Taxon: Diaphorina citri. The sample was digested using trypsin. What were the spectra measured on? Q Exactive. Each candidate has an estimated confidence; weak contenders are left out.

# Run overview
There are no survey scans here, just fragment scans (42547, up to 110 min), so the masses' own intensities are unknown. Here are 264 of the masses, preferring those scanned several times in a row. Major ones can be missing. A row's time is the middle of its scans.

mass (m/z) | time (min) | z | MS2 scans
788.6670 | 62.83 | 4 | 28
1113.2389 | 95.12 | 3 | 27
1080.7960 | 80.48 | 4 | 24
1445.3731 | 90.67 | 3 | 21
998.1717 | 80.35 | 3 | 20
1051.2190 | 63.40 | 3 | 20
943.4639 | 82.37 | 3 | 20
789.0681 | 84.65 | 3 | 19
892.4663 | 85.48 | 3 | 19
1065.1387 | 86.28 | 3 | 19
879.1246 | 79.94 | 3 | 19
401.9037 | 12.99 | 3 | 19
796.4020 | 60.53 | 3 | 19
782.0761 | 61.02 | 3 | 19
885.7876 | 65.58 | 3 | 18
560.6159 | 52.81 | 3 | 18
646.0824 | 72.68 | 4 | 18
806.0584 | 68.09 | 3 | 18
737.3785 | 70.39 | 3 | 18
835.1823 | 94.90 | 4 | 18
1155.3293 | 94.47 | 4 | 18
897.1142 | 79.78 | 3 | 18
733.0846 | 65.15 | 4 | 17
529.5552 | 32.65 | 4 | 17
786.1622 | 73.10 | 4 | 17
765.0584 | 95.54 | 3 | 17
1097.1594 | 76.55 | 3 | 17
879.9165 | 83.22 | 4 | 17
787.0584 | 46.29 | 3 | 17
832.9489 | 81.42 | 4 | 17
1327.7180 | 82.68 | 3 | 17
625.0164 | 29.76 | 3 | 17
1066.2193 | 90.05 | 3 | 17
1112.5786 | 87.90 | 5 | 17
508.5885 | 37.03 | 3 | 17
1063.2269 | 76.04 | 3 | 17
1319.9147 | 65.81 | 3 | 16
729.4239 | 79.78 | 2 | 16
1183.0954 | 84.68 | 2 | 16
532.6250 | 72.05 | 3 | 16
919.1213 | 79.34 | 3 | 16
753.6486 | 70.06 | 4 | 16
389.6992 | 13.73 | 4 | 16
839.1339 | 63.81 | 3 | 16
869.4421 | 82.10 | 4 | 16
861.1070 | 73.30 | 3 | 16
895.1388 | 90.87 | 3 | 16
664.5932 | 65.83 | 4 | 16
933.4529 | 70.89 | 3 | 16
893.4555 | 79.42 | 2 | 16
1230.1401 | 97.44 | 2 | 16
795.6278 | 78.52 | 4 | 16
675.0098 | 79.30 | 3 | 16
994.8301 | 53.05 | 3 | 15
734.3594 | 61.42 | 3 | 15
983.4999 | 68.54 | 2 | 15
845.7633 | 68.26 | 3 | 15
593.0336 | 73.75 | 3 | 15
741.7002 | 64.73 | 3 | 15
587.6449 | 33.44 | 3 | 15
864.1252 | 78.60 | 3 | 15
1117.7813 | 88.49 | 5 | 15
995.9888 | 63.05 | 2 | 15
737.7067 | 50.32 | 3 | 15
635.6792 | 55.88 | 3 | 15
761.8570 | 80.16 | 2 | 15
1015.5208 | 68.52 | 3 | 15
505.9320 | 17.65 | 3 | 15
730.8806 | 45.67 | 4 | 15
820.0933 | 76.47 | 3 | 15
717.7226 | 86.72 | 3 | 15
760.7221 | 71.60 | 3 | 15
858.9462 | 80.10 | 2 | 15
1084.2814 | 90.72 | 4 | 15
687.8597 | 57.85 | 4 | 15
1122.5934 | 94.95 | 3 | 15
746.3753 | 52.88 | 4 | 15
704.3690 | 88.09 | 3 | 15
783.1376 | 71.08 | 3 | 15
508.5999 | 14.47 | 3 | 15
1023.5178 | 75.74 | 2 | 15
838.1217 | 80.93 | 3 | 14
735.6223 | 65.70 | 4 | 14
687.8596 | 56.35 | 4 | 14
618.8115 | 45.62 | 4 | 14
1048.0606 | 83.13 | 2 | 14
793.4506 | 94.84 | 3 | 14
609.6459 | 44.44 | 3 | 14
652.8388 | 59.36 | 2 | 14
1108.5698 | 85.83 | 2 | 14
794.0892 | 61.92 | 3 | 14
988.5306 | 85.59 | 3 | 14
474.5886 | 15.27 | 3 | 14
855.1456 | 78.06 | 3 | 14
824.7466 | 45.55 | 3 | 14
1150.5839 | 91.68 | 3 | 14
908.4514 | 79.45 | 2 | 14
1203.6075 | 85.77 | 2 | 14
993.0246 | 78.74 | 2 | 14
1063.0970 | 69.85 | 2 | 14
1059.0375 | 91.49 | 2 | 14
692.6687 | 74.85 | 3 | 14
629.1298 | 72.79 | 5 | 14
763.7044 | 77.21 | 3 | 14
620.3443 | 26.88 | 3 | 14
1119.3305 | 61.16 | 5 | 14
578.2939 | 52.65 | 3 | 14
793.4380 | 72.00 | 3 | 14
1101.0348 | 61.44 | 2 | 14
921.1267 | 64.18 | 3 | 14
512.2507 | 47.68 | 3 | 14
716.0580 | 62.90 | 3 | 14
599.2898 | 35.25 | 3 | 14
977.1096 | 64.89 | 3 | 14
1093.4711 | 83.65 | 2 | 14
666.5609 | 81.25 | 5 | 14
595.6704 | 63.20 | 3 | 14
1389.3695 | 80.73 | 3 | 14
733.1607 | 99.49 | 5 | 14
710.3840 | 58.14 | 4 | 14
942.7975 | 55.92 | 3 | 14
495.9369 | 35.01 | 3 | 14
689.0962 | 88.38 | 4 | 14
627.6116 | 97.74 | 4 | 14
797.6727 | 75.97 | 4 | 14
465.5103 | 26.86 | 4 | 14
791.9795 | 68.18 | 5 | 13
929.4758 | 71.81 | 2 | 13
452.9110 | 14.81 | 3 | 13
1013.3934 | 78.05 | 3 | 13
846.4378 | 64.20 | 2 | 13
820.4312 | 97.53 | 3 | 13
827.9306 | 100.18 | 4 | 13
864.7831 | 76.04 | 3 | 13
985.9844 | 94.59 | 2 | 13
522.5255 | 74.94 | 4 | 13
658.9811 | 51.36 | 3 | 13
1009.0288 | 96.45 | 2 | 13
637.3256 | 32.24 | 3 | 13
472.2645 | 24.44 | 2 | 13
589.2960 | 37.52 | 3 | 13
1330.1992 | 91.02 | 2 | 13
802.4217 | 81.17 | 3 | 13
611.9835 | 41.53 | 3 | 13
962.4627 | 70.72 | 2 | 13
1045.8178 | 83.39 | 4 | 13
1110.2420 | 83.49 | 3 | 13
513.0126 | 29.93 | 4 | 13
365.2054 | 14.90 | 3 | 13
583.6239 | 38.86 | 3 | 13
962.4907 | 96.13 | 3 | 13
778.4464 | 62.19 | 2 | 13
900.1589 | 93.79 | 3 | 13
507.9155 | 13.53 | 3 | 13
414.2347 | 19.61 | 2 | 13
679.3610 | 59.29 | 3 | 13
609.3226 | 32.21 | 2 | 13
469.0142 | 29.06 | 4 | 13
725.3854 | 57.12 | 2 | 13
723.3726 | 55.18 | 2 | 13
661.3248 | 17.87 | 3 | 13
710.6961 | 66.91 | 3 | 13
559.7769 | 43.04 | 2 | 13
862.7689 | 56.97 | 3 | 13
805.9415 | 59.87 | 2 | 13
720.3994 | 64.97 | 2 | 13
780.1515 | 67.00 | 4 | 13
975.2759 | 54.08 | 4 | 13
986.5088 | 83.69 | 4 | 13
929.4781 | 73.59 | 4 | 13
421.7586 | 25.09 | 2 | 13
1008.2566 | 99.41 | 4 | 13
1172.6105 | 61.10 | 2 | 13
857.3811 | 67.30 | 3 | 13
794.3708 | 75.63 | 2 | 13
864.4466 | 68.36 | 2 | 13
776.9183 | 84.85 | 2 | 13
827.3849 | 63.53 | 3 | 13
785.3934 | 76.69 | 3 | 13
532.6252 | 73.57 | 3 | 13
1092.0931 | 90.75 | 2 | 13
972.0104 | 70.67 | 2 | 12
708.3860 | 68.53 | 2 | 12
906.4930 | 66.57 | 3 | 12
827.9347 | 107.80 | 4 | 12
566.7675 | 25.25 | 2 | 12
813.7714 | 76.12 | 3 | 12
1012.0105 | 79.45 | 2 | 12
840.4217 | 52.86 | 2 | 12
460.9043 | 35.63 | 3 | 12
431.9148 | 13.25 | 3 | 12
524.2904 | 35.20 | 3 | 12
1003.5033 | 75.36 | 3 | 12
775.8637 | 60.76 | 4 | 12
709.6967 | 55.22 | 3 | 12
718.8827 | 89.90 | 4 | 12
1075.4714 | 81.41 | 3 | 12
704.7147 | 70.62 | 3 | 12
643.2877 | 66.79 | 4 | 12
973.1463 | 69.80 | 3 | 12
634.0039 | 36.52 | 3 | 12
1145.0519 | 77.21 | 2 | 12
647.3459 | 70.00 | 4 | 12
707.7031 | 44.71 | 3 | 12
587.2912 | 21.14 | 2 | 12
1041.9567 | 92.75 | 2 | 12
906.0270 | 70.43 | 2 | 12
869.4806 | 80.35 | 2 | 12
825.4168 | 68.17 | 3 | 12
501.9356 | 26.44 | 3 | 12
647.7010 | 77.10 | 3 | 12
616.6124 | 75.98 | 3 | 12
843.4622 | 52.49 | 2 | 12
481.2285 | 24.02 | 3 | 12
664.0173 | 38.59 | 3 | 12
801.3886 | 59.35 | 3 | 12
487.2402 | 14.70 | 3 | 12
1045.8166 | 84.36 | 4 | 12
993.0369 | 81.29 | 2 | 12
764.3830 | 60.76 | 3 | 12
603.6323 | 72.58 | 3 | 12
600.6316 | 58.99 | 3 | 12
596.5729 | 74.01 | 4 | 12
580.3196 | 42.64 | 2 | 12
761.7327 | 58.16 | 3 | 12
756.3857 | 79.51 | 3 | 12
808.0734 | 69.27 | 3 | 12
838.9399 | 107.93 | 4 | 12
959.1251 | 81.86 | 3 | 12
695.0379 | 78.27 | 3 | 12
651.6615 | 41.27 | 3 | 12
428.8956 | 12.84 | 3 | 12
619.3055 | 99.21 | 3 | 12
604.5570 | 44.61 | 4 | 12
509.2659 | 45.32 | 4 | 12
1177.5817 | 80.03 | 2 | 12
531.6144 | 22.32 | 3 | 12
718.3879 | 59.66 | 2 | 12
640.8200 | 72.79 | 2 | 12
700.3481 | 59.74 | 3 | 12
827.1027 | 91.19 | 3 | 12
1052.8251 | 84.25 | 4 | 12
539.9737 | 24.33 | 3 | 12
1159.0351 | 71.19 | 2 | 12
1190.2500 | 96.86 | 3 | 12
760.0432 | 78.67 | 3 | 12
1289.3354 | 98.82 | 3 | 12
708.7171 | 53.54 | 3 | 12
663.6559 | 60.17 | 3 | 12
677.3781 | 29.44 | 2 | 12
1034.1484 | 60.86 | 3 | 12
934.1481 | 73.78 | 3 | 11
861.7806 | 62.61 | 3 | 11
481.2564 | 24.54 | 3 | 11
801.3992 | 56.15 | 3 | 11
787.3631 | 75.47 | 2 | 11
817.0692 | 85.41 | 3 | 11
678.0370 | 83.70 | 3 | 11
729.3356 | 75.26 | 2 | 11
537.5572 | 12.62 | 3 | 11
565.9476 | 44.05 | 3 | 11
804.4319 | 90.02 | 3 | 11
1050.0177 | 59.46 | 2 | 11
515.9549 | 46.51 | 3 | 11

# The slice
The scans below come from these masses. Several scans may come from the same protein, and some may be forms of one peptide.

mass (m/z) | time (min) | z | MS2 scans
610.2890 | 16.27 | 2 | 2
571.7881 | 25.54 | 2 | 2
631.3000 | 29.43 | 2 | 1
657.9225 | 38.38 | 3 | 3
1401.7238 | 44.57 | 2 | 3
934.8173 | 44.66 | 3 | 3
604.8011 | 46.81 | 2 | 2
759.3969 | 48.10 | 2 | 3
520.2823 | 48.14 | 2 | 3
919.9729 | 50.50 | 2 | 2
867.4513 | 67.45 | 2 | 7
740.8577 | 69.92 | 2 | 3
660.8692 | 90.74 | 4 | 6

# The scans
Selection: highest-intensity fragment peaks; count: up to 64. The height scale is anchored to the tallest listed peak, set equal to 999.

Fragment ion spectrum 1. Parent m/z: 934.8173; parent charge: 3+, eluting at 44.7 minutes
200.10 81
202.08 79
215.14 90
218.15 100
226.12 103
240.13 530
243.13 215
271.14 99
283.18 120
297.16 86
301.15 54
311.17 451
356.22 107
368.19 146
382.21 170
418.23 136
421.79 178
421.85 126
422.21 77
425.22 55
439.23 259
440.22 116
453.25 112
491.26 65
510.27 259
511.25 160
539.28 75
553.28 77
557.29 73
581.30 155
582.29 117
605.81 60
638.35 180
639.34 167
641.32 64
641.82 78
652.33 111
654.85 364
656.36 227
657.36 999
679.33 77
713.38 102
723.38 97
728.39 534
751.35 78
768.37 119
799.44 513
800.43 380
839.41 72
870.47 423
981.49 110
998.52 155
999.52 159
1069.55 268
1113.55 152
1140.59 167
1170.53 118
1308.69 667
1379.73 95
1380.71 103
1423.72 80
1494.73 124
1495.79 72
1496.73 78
Fragment annotation: 200.10: internal AQ; 202.08: internal SN; 215.14: a2; 218.15: y2; 226.12: internal AGP; 240.13: internal PAA; 243.13: b2; 271.14: internal NVG; 297.16: internal AGPA; 301.15: internal SNV; 311.17: internal PAAA; 356.22: b3; 382.21: internal PAAAA; 418.23: y4; 439.23: internal PAAAQ; 510.27: internal PAAAQA; 539.28: b5-H2O; 557.29: b5; 638.35: b6-H2O; 639.34: b6-NH3; 654.85: y15^2; 656.36: b6; 657.36: y7; 713.38: b7; 728.39: y8; 799.44: y9; 839.41: b9-H2O; 870.47: y10; 981.49: y11-NH3; 998.52: y11; 999.52: y11+i; 1069.55: y12; 1113.55: b13; 1140.59: y13; 1308.69: y15; 1379.73: y16; 1423.72: b17; 1494.73: b18
Likeliest peptide: ELISNVGSGAGAGPAAAAPAAAQAAAPAAAEAK [0.99]

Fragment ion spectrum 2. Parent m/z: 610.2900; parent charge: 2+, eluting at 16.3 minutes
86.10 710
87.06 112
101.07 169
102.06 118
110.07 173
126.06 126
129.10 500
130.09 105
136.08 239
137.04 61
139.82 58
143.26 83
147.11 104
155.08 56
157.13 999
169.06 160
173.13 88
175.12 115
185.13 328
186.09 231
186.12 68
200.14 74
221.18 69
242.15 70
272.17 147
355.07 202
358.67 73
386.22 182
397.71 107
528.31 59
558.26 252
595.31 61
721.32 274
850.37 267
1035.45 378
Fragment annotation: 86.10: Imm-L/I; 87.06: Imm-N; 101.07: Imm-Q; 102.06: Imm-E; 136.08: Imm-Y; 157.13: a2; 175.12: y1; 185.13: b2; 186.09: internal GQ; 242.15: b3; 272.17: y2; 386.22: y3; 558.26: y5; 721.32: y6; 850.37: y7; 1035.45: y9
Likeliest peptide: AIGQEYGDNPR [0.99]

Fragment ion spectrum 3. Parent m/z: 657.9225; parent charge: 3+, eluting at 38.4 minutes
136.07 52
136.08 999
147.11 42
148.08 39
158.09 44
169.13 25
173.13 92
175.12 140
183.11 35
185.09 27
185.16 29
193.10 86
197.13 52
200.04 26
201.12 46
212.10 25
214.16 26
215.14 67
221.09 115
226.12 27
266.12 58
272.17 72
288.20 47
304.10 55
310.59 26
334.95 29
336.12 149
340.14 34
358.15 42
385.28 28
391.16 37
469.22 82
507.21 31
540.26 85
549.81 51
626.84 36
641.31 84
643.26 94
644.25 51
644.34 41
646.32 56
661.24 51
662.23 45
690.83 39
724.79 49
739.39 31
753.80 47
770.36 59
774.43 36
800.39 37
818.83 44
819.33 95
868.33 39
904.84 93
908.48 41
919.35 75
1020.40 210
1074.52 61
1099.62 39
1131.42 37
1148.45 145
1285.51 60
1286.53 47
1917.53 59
Fragment annotation: 136.08: Imm-Y; 158.09: y1-NH3; 175.12: y1; 193.10: a2; 221.09: b2; 266.12: internal HQ; 304.10: internal GDM; 336.12: b3; 358.15: internal GYH; 469.22: y3; 540.26: y4; 641.31: y5; 643.26: y10^2; 724.79: y11^2; 770.36: y6; 818.83: y13^2; 904.84: y15^2; 919.35: y7; 1020.40: y8; 1131.42: y9-NH3; 1148.45: y9; 1285.51: y10
Likeliest peptide: YGDMGYHQTC[+45.9877]ETAYMR [0.99]

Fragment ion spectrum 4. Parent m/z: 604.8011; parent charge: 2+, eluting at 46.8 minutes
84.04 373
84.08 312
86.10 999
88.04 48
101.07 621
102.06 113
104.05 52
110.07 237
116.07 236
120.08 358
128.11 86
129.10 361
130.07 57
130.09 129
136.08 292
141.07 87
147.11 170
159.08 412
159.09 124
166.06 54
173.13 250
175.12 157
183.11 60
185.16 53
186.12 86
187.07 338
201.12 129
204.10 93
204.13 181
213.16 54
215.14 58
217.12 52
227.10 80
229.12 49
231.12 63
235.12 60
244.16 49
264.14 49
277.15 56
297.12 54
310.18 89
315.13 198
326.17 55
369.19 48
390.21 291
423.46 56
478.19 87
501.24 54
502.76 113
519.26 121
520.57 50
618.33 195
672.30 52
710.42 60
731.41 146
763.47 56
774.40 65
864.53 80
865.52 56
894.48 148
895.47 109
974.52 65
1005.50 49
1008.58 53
Fragment annotation: 84.04: Imm-E-H2O; 84.08: Imm-K-NH3; 86.10: Imm-L/I; 88.04: a1; 101.07: Imm-Q; 102.06: Imm-E; 129.10: y1-H2O; 130.09: y1-NH3; 136.08: Imm-Y; 147.11: y1; 159.08: a2; 159.09: Imm-W; 185.16: internal IV-CO; 186.12: y2-H2O; 187.07: b2; 201.12: internal VE-CO; 204.13: y2; 213.16: internal IV; 229.12: internal VE; 277.15: internal YI; 297.12: b3-H2O; 315.13: b3; 390.21: y3; 478.19: b4; 501.24: y4-H2O; 502.76: y8-H2O^2; 519.26: y4; 618.33: y5; 731.41: y6; 894.48: y7; 1005.50: y8-NH3
Likeliest peptide: DAQYIVEWGK [0.99]

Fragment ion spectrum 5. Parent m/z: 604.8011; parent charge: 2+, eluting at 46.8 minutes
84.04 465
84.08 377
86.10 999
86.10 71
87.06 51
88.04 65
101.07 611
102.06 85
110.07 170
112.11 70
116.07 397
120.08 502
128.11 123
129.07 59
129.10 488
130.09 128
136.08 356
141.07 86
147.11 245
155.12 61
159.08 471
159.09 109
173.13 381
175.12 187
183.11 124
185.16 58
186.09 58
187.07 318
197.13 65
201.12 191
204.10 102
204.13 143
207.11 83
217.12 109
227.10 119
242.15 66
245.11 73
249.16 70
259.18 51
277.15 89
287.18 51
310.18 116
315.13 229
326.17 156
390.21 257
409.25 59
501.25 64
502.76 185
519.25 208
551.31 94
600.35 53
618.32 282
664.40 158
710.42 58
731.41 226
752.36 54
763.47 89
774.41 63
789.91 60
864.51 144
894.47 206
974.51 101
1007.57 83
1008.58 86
The same precursor as scan 4 and at about the same time. The peaks in common include scan 4's b3, y1, y2, y3, y4, y5, y6 and y7.
Fragment annotation: 84.04: Imm-E-H2O; 84.08: Imm-K-NH3; 86.10: Imm-L/I; 88.04: a1; 101.07: Imm-Q; 102.06: Imm-E; 129.10: y1-H2O; 130.09: y1-NH3; 136.08: Imm-Y; 147.11: y1; 159.08: a2; 159.09: Imm-W; 187.07: b2; 204.13: y2; 315.13: b3; 390.21: y3; 501.25: y4-H2O; 502.76: y8-H2O^2; 519.25: y4; 618.32: y5; 731.41: y6; 894.47: y7
Likeliest peptide: DAQYIVEWGK [0.99]

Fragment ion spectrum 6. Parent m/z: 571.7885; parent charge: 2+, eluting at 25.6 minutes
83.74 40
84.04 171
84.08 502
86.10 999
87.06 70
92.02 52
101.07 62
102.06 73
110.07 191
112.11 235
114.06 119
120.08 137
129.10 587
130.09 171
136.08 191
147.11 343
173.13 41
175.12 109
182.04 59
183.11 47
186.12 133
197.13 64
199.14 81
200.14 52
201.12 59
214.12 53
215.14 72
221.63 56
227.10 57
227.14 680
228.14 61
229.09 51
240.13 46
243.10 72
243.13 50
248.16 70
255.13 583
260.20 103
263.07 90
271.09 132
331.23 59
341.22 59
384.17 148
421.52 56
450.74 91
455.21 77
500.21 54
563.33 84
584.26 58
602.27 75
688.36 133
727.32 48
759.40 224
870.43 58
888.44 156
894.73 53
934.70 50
Fragment annotation: none made
Likeliest peptide: none found

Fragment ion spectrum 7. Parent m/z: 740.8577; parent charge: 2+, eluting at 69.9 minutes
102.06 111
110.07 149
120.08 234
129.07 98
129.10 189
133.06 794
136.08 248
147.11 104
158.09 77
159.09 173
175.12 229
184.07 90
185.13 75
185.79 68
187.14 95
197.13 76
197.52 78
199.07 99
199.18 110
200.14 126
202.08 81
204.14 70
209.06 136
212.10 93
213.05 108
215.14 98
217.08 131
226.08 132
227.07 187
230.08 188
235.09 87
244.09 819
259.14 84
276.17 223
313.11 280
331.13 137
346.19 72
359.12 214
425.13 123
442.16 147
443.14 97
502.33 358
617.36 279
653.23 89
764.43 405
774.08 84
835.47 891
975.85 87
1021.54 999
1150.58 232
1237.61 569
Fragment annotation: 102.06: Imm-E; 120.08: Imm-F; 158.09: y1-NH3; 159.09: Imm-W; 175.12: y1; 187.14: internal IT-CO; 197.13: internal IT-H2O; 199.07: internal SE-H2O; 215.14: internal IT; 217.08: internal SE; 226.08: b2-H2O; 227.07: b2-NH3; 244.09: b2; 259.14: y2-NH3; 276.17: y2; 313.11: b3-H2O; 331.13: b3; 442.16: b4-H2O; 443.14: b4-NH3; 502.33: y4; 617.36: y5; 764.43: y6; 835.47: y7; 1021.54: y8; 1150.58: y9; 1237.61: y10
Likeliest peptide: DQSEWAFDLITR [0.99]

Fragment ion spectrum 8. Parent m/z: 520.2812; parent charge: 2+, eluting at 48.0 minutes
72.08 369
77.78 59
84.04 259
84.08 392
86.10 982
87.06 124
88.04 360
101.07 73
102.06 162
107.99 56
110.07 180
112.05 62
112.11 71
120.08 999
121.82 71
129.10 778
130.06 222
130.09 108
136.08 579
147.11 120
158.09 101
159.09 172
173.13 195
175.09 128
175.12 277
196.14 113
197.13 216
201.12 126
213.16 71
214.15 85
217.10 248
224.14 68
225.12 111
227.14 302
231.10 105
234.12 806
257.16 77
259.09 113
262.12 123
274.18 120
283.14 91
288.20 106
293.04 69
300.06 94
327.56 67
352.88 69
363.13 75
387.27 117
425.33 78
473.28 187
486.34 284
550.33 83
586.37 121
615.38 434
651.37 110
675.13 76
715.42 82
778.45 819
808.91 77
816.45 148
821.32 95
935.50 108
Fragment annotation: 72.08: Imm-V; 84.04: Imm-E-H2O; 86.10: Imm-L/I; 87.06: a1; 102.06: Imm-E; 120.08: Imm-F; 136.08: Imm-Y; 158.09: y1-NH3; 175.12: y1; 213.16: internal VL; 234.12: a2; 257.16: y2-NH3; 262.12: b2; 274.18: y2; 387.27: y3; 486.34: y4; 615.38: y5; 778.45: y6
Likeliest peptide: NFYEVLVR [0.99]

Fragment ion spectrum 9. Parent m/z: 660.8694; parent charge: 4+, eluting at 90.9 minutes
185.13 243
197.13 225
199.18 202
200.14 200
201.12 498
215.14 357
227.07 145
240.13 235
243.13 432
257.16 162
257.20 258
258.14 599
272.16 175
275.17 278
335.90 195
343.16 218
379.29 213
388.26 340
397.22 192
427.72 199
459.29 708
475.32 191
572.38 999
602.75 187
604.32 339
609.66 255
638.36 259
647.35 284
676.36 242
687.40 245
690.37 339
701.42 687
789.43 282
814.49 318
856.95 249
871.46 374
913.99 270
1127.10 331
Fragment annotation: none made
Likeliest peptide: not identified

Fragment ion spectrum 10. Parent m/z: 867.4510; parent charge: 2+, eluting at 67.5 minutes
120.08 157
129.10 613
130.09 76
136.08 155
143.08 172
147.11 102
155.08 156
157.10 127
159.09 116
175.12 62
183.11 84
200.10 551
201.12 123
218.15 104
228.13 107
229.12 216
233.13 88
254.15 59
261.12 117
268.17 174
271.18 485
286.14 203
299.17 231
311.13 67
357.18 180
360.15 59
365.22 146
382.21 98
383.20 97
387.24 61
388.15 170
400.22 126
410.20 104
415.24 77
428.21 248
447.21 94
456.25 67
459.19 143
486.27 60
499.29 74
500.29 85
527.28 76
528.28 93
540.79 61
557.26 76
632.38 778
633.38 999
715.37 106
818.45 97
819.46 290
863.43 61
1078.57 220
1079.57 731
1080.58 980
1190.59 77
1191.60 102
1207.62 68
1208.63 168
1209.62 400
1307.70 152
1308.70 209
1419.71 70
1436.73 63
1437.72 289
Fragment annotation: 120.08: Imm-F; 129.10: y1-H2O; 130.09: y1-NH3; 136.08: Imm-Y; 143.08: b2; 147.11: y1; 159.09: Imm-W; 200.10: b3; 201.12: y2-NH3; 218.15: y2; 228.13: internal AGV; 268.17: internal PGL; 271.18: a4; 286.14: internal GVE; 299.17: b4; 357.18: internal AGVE; 365.22: y3; 400.22: a5; 410.20: b5-H2O; 415.24: internal PGLF; 428.21: b5; 447.21: internal PYW; 486.27: internal PGLFA; 499.29: a6; 527.28: b6; 632.38: y6; 818.45: y7; 1078.57: y9; 1190.59: y10-NH3; 1207.62: y10
Likeliest peptide: AAGVEVEPYWPGLFAK [0.99]

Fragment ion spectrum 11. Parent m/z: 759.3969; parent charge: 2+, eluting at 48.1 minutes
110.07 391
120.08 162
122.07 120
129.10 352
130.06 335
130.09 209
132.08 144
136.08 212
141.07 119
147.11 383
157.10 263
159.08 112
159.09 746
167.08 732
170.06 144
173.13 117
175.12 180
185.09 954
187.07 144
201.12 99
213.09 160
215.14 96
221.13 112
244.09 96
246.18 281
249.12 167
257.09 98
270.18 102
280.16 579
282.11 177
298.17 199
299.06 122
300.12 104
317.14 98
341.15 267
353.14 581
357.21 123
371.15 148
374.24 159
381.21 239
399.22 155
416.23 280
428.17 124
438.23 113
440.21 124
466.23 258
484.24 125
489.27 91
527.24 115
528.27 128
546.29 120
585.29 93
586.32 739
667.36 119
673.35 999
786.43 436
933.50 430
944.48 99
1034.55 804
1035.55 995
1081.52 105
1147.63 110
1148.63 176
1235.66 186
Fragment annotation: 120.08: Imm-F; 129.10: y1-H2O; 130.09: y1-NH3; 147.11: y1; 159.08: a2; 187.07: b2; 246.18: y2; 280.16: internal PSI-H2O; 282.11: internal DPS-H2O; 298.17: internal PSI; 300.12: internal DPS; 341.15: internal PDQ; 353.14: b4-H2O; 357.21: y3-NH3; 371.15: b4; 374.24: y3; 399.22: internal PSIT; 428.17: internal SPDQ; 440.21: internal PDQV; 466.23: b5-H2O; 484.24: b5; 489.27: y4; 546.29: internal PSITF; 585.29: b6; 586.32: y5; 673.35: y6; 786.43: y7; 933.50: y8; 1034.55: y9; 1035.55: y9+i; 1147.63: y10
Likeliest peptide: ADPSITFISPDQVK [0.99]

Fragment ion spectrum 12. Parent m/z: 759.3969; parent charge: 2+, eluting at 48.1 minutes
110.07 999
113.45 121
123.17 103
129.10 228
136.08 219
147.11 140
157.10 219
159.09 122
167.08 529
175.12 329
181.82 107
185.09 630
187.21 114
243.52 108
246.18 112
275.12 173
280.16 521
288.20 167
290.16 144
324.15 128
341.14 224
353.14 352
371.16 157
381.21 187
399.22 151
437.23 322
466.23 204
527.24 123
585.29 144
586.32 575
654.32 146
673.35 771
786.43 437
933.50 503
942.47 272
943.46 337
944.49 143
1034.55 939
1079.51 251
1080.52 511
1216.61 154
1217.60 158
The same precursor as scan 11 and at about the same time. Shared peaks include scan 11's b6, y1, y2, y5, y6, y7, y8 and y9.
Fragment annotation: 129.10: y1-H2O; 147.11: y1; 246.18: y2; 341.14: internal PDQ; 353.14: b4-H2O; 371.16: b4; 466.23: b5-H2O; 585.29: b6; 586.32: y5; 673.35: y6; 786.43: y7; 933.50: y8; 1034.55: y9
Likeliest peptide: ADPSITFISPDQVK [0.99]

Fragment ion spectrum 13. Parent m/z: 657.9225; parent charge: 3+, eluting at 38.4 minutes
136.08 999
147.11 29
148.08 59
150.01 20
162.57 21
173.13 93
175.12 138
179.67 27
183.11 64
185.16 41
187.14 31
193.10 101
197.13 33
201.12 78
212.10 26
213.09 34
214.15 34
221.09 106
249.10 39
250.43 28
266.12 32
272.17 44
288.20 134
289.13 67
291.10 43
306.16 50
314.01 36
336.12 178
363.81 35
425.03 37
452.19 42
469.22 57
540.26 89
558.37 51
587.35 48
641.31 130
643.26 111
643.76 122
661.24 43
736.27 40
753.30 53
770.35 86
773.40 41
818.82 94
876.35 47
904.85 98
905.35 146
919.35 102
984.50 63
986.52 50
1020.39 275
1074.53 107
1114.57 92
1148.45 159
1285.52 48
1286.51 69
The same precursor as scan 3 and at about the same time. The peaks in common include that scan's y6, y7, y8, y9, y10, y10^2, y13^2 and y15^2.
Fragment annotation: 136.08: Imm-Y; 175.12: y1; 193.10: a2; 221.09: b2; 266.12: internal HQ; 289.13: y2-NH3; 306.16: y2; 336.12: b3; 452.19: y3-NH3; 469.22: y3; 540.26: y4; 641.31: y5; 643.26: y10^2; 643.76: y10^2+i; 753.30: y12^2; 770.35: y6; 818.82: y13^2; 904.85: y15^2; 905.35: y15^2+i; 919.35: y7; 1020.39: y8; 1148.45: y9; 1285.52: y10
Likeliest peptide: YGDMGYHQTC[+45.9877]ETAYMR [0.99]

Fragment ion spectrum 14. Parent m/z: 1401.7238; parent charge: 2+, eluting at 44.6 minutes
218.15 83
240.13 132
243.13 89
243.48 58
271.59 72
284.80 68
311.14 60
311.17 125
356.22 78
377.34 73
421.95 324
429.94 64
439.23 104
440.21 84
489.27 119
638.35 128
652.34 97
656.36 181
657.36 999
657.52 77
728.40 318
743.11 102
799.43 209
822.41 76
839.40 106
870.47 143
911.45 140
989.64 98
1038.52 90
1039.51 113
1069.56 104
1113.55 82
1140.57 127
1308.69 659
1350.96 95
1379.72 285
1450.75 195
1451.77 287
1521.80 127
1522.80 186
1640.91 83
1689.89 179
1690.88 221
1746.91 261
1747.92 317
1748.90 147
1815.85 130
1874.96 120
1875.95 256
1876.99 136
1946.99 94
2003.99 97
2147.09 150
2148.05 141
The same neutral mass as scan 1, at another charge and at about the same time. Shared peaks include scan 1's y2, y7, y8, y9, y10, y12, y15 and y16.
Fragment annotation: 218.15: y2; 240.13: internal PAA; 243.13: b2; 311.17: internal PAAA; 356.22: b3; 439.23: internal PAAAQ; 440.21: internal PAAAE; 489.27: y5; 638.35: b6-H2O; 656.36: b6; 657.36: y7; 728.40: y8; 799.43: y9; 870.47: y10; 911.45: b10-NH3; 1038.52: b12-H2O; 1039.51: b12-NH3; 1069.56: y12; 1113.55: b13; 1308.69: y15; 1379.72: y16; 1450.75: y17; 1521.80: y18; 1522.80: y18+i; 1689.89: y20; 1746.91: y21; 1747.92: y21+i; 1874.96: y23; 1875.95: y23+i; 2003.99: b24; 2147.09: y27
Likeliest peptide: ELISNVGSGAGAGPAAAAPAAAQAAAPAAAEAK [0.99]

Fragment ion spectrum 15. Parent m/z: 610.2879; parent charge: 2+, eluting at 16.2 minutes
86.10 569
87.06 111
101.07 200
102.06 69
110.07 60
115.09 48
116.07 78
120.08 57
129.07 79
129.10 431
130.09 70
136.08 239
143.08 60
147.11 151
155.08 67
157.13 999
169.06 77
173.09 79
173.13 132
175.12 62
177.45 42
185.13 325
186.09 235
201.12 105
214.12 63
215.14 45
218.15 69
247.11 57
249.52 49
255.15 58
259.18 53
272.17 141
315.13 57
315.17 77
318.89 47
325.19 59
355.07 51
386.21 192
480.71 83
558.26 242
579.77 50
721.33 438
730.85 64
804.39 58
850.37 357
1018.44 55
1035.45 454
Same precursor as scan 2 and at about the same time. Shared peaks include scan 2's b2, y1, y2, y3, y5, y6, y7 and y9.
Fragment annotation: 86.10: Imm-L/I; 87.06: Imm-N; 101.07: Imm-Q; 102.06: Imm-E; 136.08: Imm-Y; 157.13: a2; 175.12: y1; 185.13: b2; 186.09: internal GQ; 255.15: y2-NH3; 272.17: y2; 315.13: internal GQE; 386.21: y3; 480.71: y8-H2O^2; 558.26: y5; 721.33: y6; 850.37: y7; 1035.45: y9
Likeliest peptide: AIGQEYGDNPR [0.99]

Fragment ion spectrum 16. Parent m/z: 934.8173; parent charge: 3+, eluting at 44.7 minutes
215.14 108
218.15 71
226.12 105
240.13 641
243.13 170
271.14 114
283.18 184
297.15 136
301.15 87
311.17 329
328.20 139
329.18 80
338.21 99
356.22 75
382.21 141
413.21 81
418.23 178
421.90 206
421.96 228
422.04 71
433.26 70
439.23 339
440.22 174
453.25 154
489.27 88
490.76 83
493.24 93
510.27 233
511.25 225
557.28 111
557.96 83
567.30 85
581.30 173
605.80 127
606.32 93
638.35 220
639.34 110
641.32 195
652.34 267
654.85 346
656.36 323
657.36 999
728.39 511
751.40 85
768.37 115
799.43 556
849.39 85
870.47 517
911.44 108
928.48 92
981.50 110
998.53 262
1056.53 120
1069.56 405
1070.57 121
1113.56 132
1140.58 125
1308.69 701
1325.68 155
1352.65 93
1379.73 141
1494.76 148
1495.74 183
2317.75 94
The same precursor as scan 1 and at about the same time. The peaks in common include that scan's y9, y10, y11, y12, y13, y15, y15^2 and y16.
Fragment annotation: 215.14: a2; 218.15: y2; 226.12: internal AGP; 240.13: internal PAA; 243.13: b2; 271.14: internal NVG; 297.15: internal AGPA; 301.15: internal SNV; 311.17: internal PAAA; 329.18: y7^2; 338.21: b3-H2O; 356.22: b3; 382.21: internal PAAAA; 418.23: y4; 439.23: internal PAAAQ; 489.27: y5; 490.76: y11-H2O^2; 510.27: internal PAAAQA; 511.25: internal PAAAEA; 557.28: b5; 606.32: y14^2; 638.35: b6-H2O; 639.34: b6-NH3; 654.85: y15^2; 656.36: b6; 657.36: y7; 728.39: y8; 799.43: y9; 870.47: y10; 911.44: b10-NH3; 928.48: b10; 981.50: y11-NH3; 998.53: y11; 1056.53: b12; 1069.56: y12; 1113.56: b13; 1140.58: y13; 1308.69: y15; 1379.73: y16; 1494.76: b18
Likeliest peptide: ELISNVGSGAGAGPAAAAPAAAQAAAPAAAEAK [0.99]

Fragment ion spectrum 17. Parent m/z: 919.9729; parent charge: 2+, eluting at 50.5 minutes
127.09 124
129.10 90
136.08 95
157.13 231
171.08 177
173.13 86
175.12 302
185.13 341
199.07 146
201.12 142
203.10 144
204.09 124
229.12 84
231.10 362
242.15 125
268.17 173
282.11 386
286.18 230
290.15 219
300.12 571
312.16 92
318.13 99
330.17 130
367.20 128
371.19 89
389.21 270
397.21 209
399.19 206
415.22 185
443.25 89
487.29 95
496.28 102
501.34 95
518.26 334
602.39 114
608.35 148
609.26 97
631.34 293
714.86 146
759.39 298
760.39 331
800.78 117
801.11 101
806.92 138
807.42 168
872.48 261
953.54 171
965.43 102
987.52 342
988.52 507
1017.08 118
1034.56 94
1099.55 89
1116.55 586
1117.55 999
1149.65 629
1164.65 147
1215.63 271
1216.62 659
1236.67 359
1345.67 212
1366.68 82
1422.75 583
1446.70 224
Fragment annotation: 129.10: y1-H2O; 136.08: Imm-Y; 199.07: b2-H2O; 300.12: b3-H2O; 318.13: b3; 371.19: internal SPVS; 399.19: b4-H2O; 501.34: y4; 602.39: y5; 953.54: y8; 1149.65: y10; 1236.67: y11; 1422.75: y13
Likeliest peptide: DTTVGESPVSTYTLQIK [0.90]

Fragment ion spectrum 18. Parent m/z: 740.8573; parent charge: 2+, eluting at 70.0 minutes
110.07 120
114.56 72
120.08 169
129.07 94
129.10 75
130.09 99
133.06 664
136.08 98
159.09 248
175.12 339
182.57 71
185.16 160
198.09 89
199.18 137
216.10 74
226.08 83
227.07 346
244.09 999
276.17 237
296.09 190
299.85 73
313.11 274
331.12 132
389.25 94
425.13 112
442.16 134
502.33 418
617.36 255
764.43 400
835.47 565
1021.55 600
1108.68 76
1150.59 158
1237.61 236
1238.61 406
Same precursor as scan 7 and at about the same time. Recurring here: that scan's y2, y4, y5, y6, y7, y8, y9 and y10.
Fragment annotation: 120.08: Imm-F; 159.09: Imm-W; 175.12: y1; 216.10: a2; 226.08: b2-H2O; 227.07: b2-NH3; 244.09: b2; 276.17: y2; 313.11: b3-H2O; 331.12: b3; 389.25: y3; 442.16: b4-H2O; 502.33: y4; 617.36: y5; 764.43: y6; 835.47: y7; 1021.55: y8; 1150.59: y9; 1237.61: y10
Likeliest peptide: DQSEWAFDLITR [0.99]

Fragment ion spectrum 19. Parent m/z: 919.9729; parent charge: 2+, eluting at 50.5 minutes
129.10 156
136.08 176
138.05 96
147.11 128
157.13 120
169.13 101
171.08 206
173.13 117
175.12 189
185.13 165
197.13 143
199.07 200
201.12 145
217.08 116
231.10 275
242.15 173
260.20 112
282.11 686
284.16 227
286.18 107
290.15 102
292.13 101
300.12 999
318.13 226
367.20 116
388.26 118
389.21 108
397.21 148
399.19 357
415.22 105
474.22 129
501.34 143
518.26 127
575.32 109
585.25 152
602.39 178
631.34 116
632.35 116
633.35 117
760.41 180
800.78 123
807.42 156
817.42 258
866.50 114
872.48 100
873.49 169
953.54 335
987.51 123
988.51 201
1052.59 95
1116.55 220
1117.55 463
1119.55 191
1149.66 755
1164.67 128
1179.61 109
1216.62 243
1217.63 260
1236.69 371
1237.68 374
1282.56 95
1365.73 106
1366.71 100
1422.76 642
Same precursor as scan 17 and at about the same time. Recurring here: scan 17's b3, y4, y5, y8, y10, y11 and y13.
Fragment annotation: 129.10: y1-H2O; 136.08: Imm-Y; 147.11: y1; 169.13: internal PV-CO; 173.13: internal TV-CO; 197.13: internal PV; 199.07: b2-H2O; 201.12: internal TV; 217.08: b2; 242.15: internal LQ; 260.20: y2; 284.16: internal SPV; 300.12: b3-H2O; 318.13: b3; 388.26: y3; 399.19: b4-H2O; 474.22: b5; 501.34: y4; 575.32: y10^2; 585.25: b6-H2O; 602.39: y5; 866.50: y7; 953.54: y8; 1052.59: y9; 1149.66: y10; 1236.69: y11; 1365.73: y12; 1422.76: y13
Likeliest peptide: DTTVGESPVSTYTLQIK [0.99]

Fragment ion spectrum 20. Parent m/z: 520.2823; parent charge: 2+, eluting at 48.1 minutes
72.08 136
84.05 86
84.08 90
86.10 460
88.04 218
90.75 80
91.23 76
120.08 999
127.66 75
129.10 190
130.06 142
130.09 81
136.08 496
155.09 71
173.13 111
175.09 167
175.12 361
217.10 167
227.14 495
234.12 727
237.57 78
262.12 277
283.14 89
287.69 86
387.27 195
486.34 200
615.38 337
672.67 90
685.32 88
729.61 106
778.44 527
The same precursor as scan 8 and at about the same time. The peaks in common include scan 8's b2, y1, y3, y4, y5 and y6.
Fragment annotation: 72.08: Imm-V; 84.05: Imm-E-H2O; 86.10: Imm-L/I; 120.08: Imm-F; 136.08: Imm-Y; 175.12: y1; 234.12: a2; 262.12: b2; 387.27: y3; 486.34: y4; 615.38: y5; 778.44: y6
Likeliest peptide: NFYEVLVR [0.99]

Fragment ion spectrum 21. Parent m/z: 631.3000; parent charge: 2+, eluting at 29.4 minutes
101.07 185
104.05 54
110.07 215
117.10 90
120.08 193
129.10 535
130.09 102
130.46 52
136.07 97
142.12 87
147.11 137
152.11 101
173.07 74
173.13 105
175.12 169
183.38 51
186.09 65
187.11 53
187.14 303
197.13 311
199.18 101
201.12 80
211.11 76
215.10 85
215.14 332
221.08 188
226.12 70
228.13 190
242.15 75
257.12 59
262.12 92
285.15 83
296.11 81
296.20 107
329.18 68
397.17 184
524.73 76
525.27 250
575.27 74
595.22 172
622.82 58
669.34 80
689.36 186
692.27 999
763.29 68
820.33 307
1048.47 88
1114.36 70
Fragment annotation: 101.07: Imm-Q; 187.14: a2; 197.13: b2-H2O; 215.14: b2; 226.12: internal GAP; 257.12: internal QGA; 285.15: internal VQG; 296.11: y2; 296.20: b3-H2O; 329.18: internal TVQ; 397.17: internal PPSD; 525.27: internal PPSDK; 595.22: y5; 692.27: y6; 820.33: y8
Likeliest peptide: LTVQGAPPSDKC[+45.9877] [0.90]

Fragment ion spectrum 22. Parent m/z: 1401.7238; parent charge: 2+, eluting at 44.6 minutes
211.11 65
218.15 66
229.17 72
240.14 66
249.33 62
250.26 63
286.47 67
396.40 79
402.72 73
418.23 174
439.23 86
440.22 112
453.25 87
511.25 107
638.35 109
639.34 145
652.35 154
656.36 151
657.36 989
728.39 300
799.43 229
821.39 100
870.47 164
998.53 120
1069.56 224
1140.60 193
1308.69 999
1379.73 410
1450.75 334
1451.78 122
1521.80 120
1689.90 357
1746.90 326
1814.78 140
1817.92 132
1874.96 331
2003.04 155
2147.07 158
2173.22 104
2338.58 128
The same precursor as scan 14 and at about the same time. The peaks in common include that scan's y15, y16, y17, y18, y20, y21, y23 and y27.
Fragment annotation: 218.15: y2; 240.14: internal PAA; 418.23: y4; 439.23: internal PAAAQ; 440.22: internal PAAAE; 511.25: internal PAAAEA; 638.35: b6-H2O; 639.34: b6-NH3; 656.36: b6; 657.36: y7; 728.39: y8; 799.43: y9; 870.47: y10; 998.53: y11; 1069.56: y12; 1140.60: y13; 1308.69: y15; 1379.73: y16; 1450.75: y17; 1521.80: y18; 1689.90: y20; 1746.90: y21; 1817.92: y22; 1874.96: y23; 2003.04: y25; 2147.07: y27
Likeliest peptide: ELISNVGSGAGAGPAAAAPAAAQAAAPAAAEAK [0.99]

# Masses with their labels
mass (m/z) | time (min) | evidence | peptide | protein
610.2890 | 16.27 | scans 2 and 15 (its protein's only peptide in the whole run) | AIGQEYGDNPR | Uncharacterized protein LOC103522358 (A0A1S3DP87) (rests on one peptide)
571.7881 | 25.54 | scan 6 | no label | -
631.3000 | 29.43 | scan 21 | LTVQGAPPSDKC[+45.9877] | Lachesin-like (A0A1S3CY61)
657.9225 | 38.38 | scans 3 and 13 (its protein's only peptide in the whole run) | YGDMGYHQTC[+45.9877]ETAYMR | NADH dehydrogenase [ubiquinone] 1 beta subcomplex subunit 10 (A0A3Q0JMM6) (rests on one peptide)
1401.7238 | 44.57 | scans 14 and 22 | ELISNVGSGAGAGPAAAAPAAAQAAAPAAAEAK | Large ribosomal subunit protein P1 (Q0PXZ8)
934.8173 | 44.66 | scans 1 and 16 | ELISNVGSGAGAGPAAAAPAAAQAAAPAAAEAK | Large ribosomal subunit protein P1 (Q0PXZ8)
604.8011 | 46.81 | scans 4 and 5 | DAQYIVEWGK | Lachesin-like (A0A1S3CY61)
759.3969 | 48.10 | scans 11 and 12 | ADPSITFISPDQVK | Lachesin-like (A0A1S3CY61)
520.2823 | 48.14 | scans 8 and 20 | NFYEVLVR | Carboxypeptidase (A0A1S3DC23)
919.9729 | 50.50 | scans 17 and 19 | DTTVGESPVSTYTLQIK | Lachesin-like (A0A1S3CY61)
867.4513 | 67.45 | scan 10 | AAGVEVEPYWPGLFAK | Large ribosomal subunit protein P1 (Q0PXZ8)
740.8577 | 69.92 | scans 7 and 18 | DQSEWAFDLITR | Carboxypeptidase (A0A1S3DC23)
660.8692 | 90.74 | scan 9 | no label | -

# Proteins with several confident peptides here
- Scans 1, 10, 14, 16 and 22: 2 peptides of Large ribosomal subunit protein P1 (LOC103516351, Q0PXZ8). These scans cover residues 34-49 and 58-90 of its 113 residues.
- Scans 4, 5, 11, 12, 17, 19 and 21: 4 peptides of Lachesin-like (LOC103507544, A0A1S3CY61). These scans cover residues 25-38, 52-61, 93-109 and 136-147 of its 147 residues.
- Scans 7, 8, 18 and 20: 2 peptides of Carboxypeptidase (LOC103515678, A0A1S3DC23). These scans cover residues 450-457 and 466-477 of its 483 residues.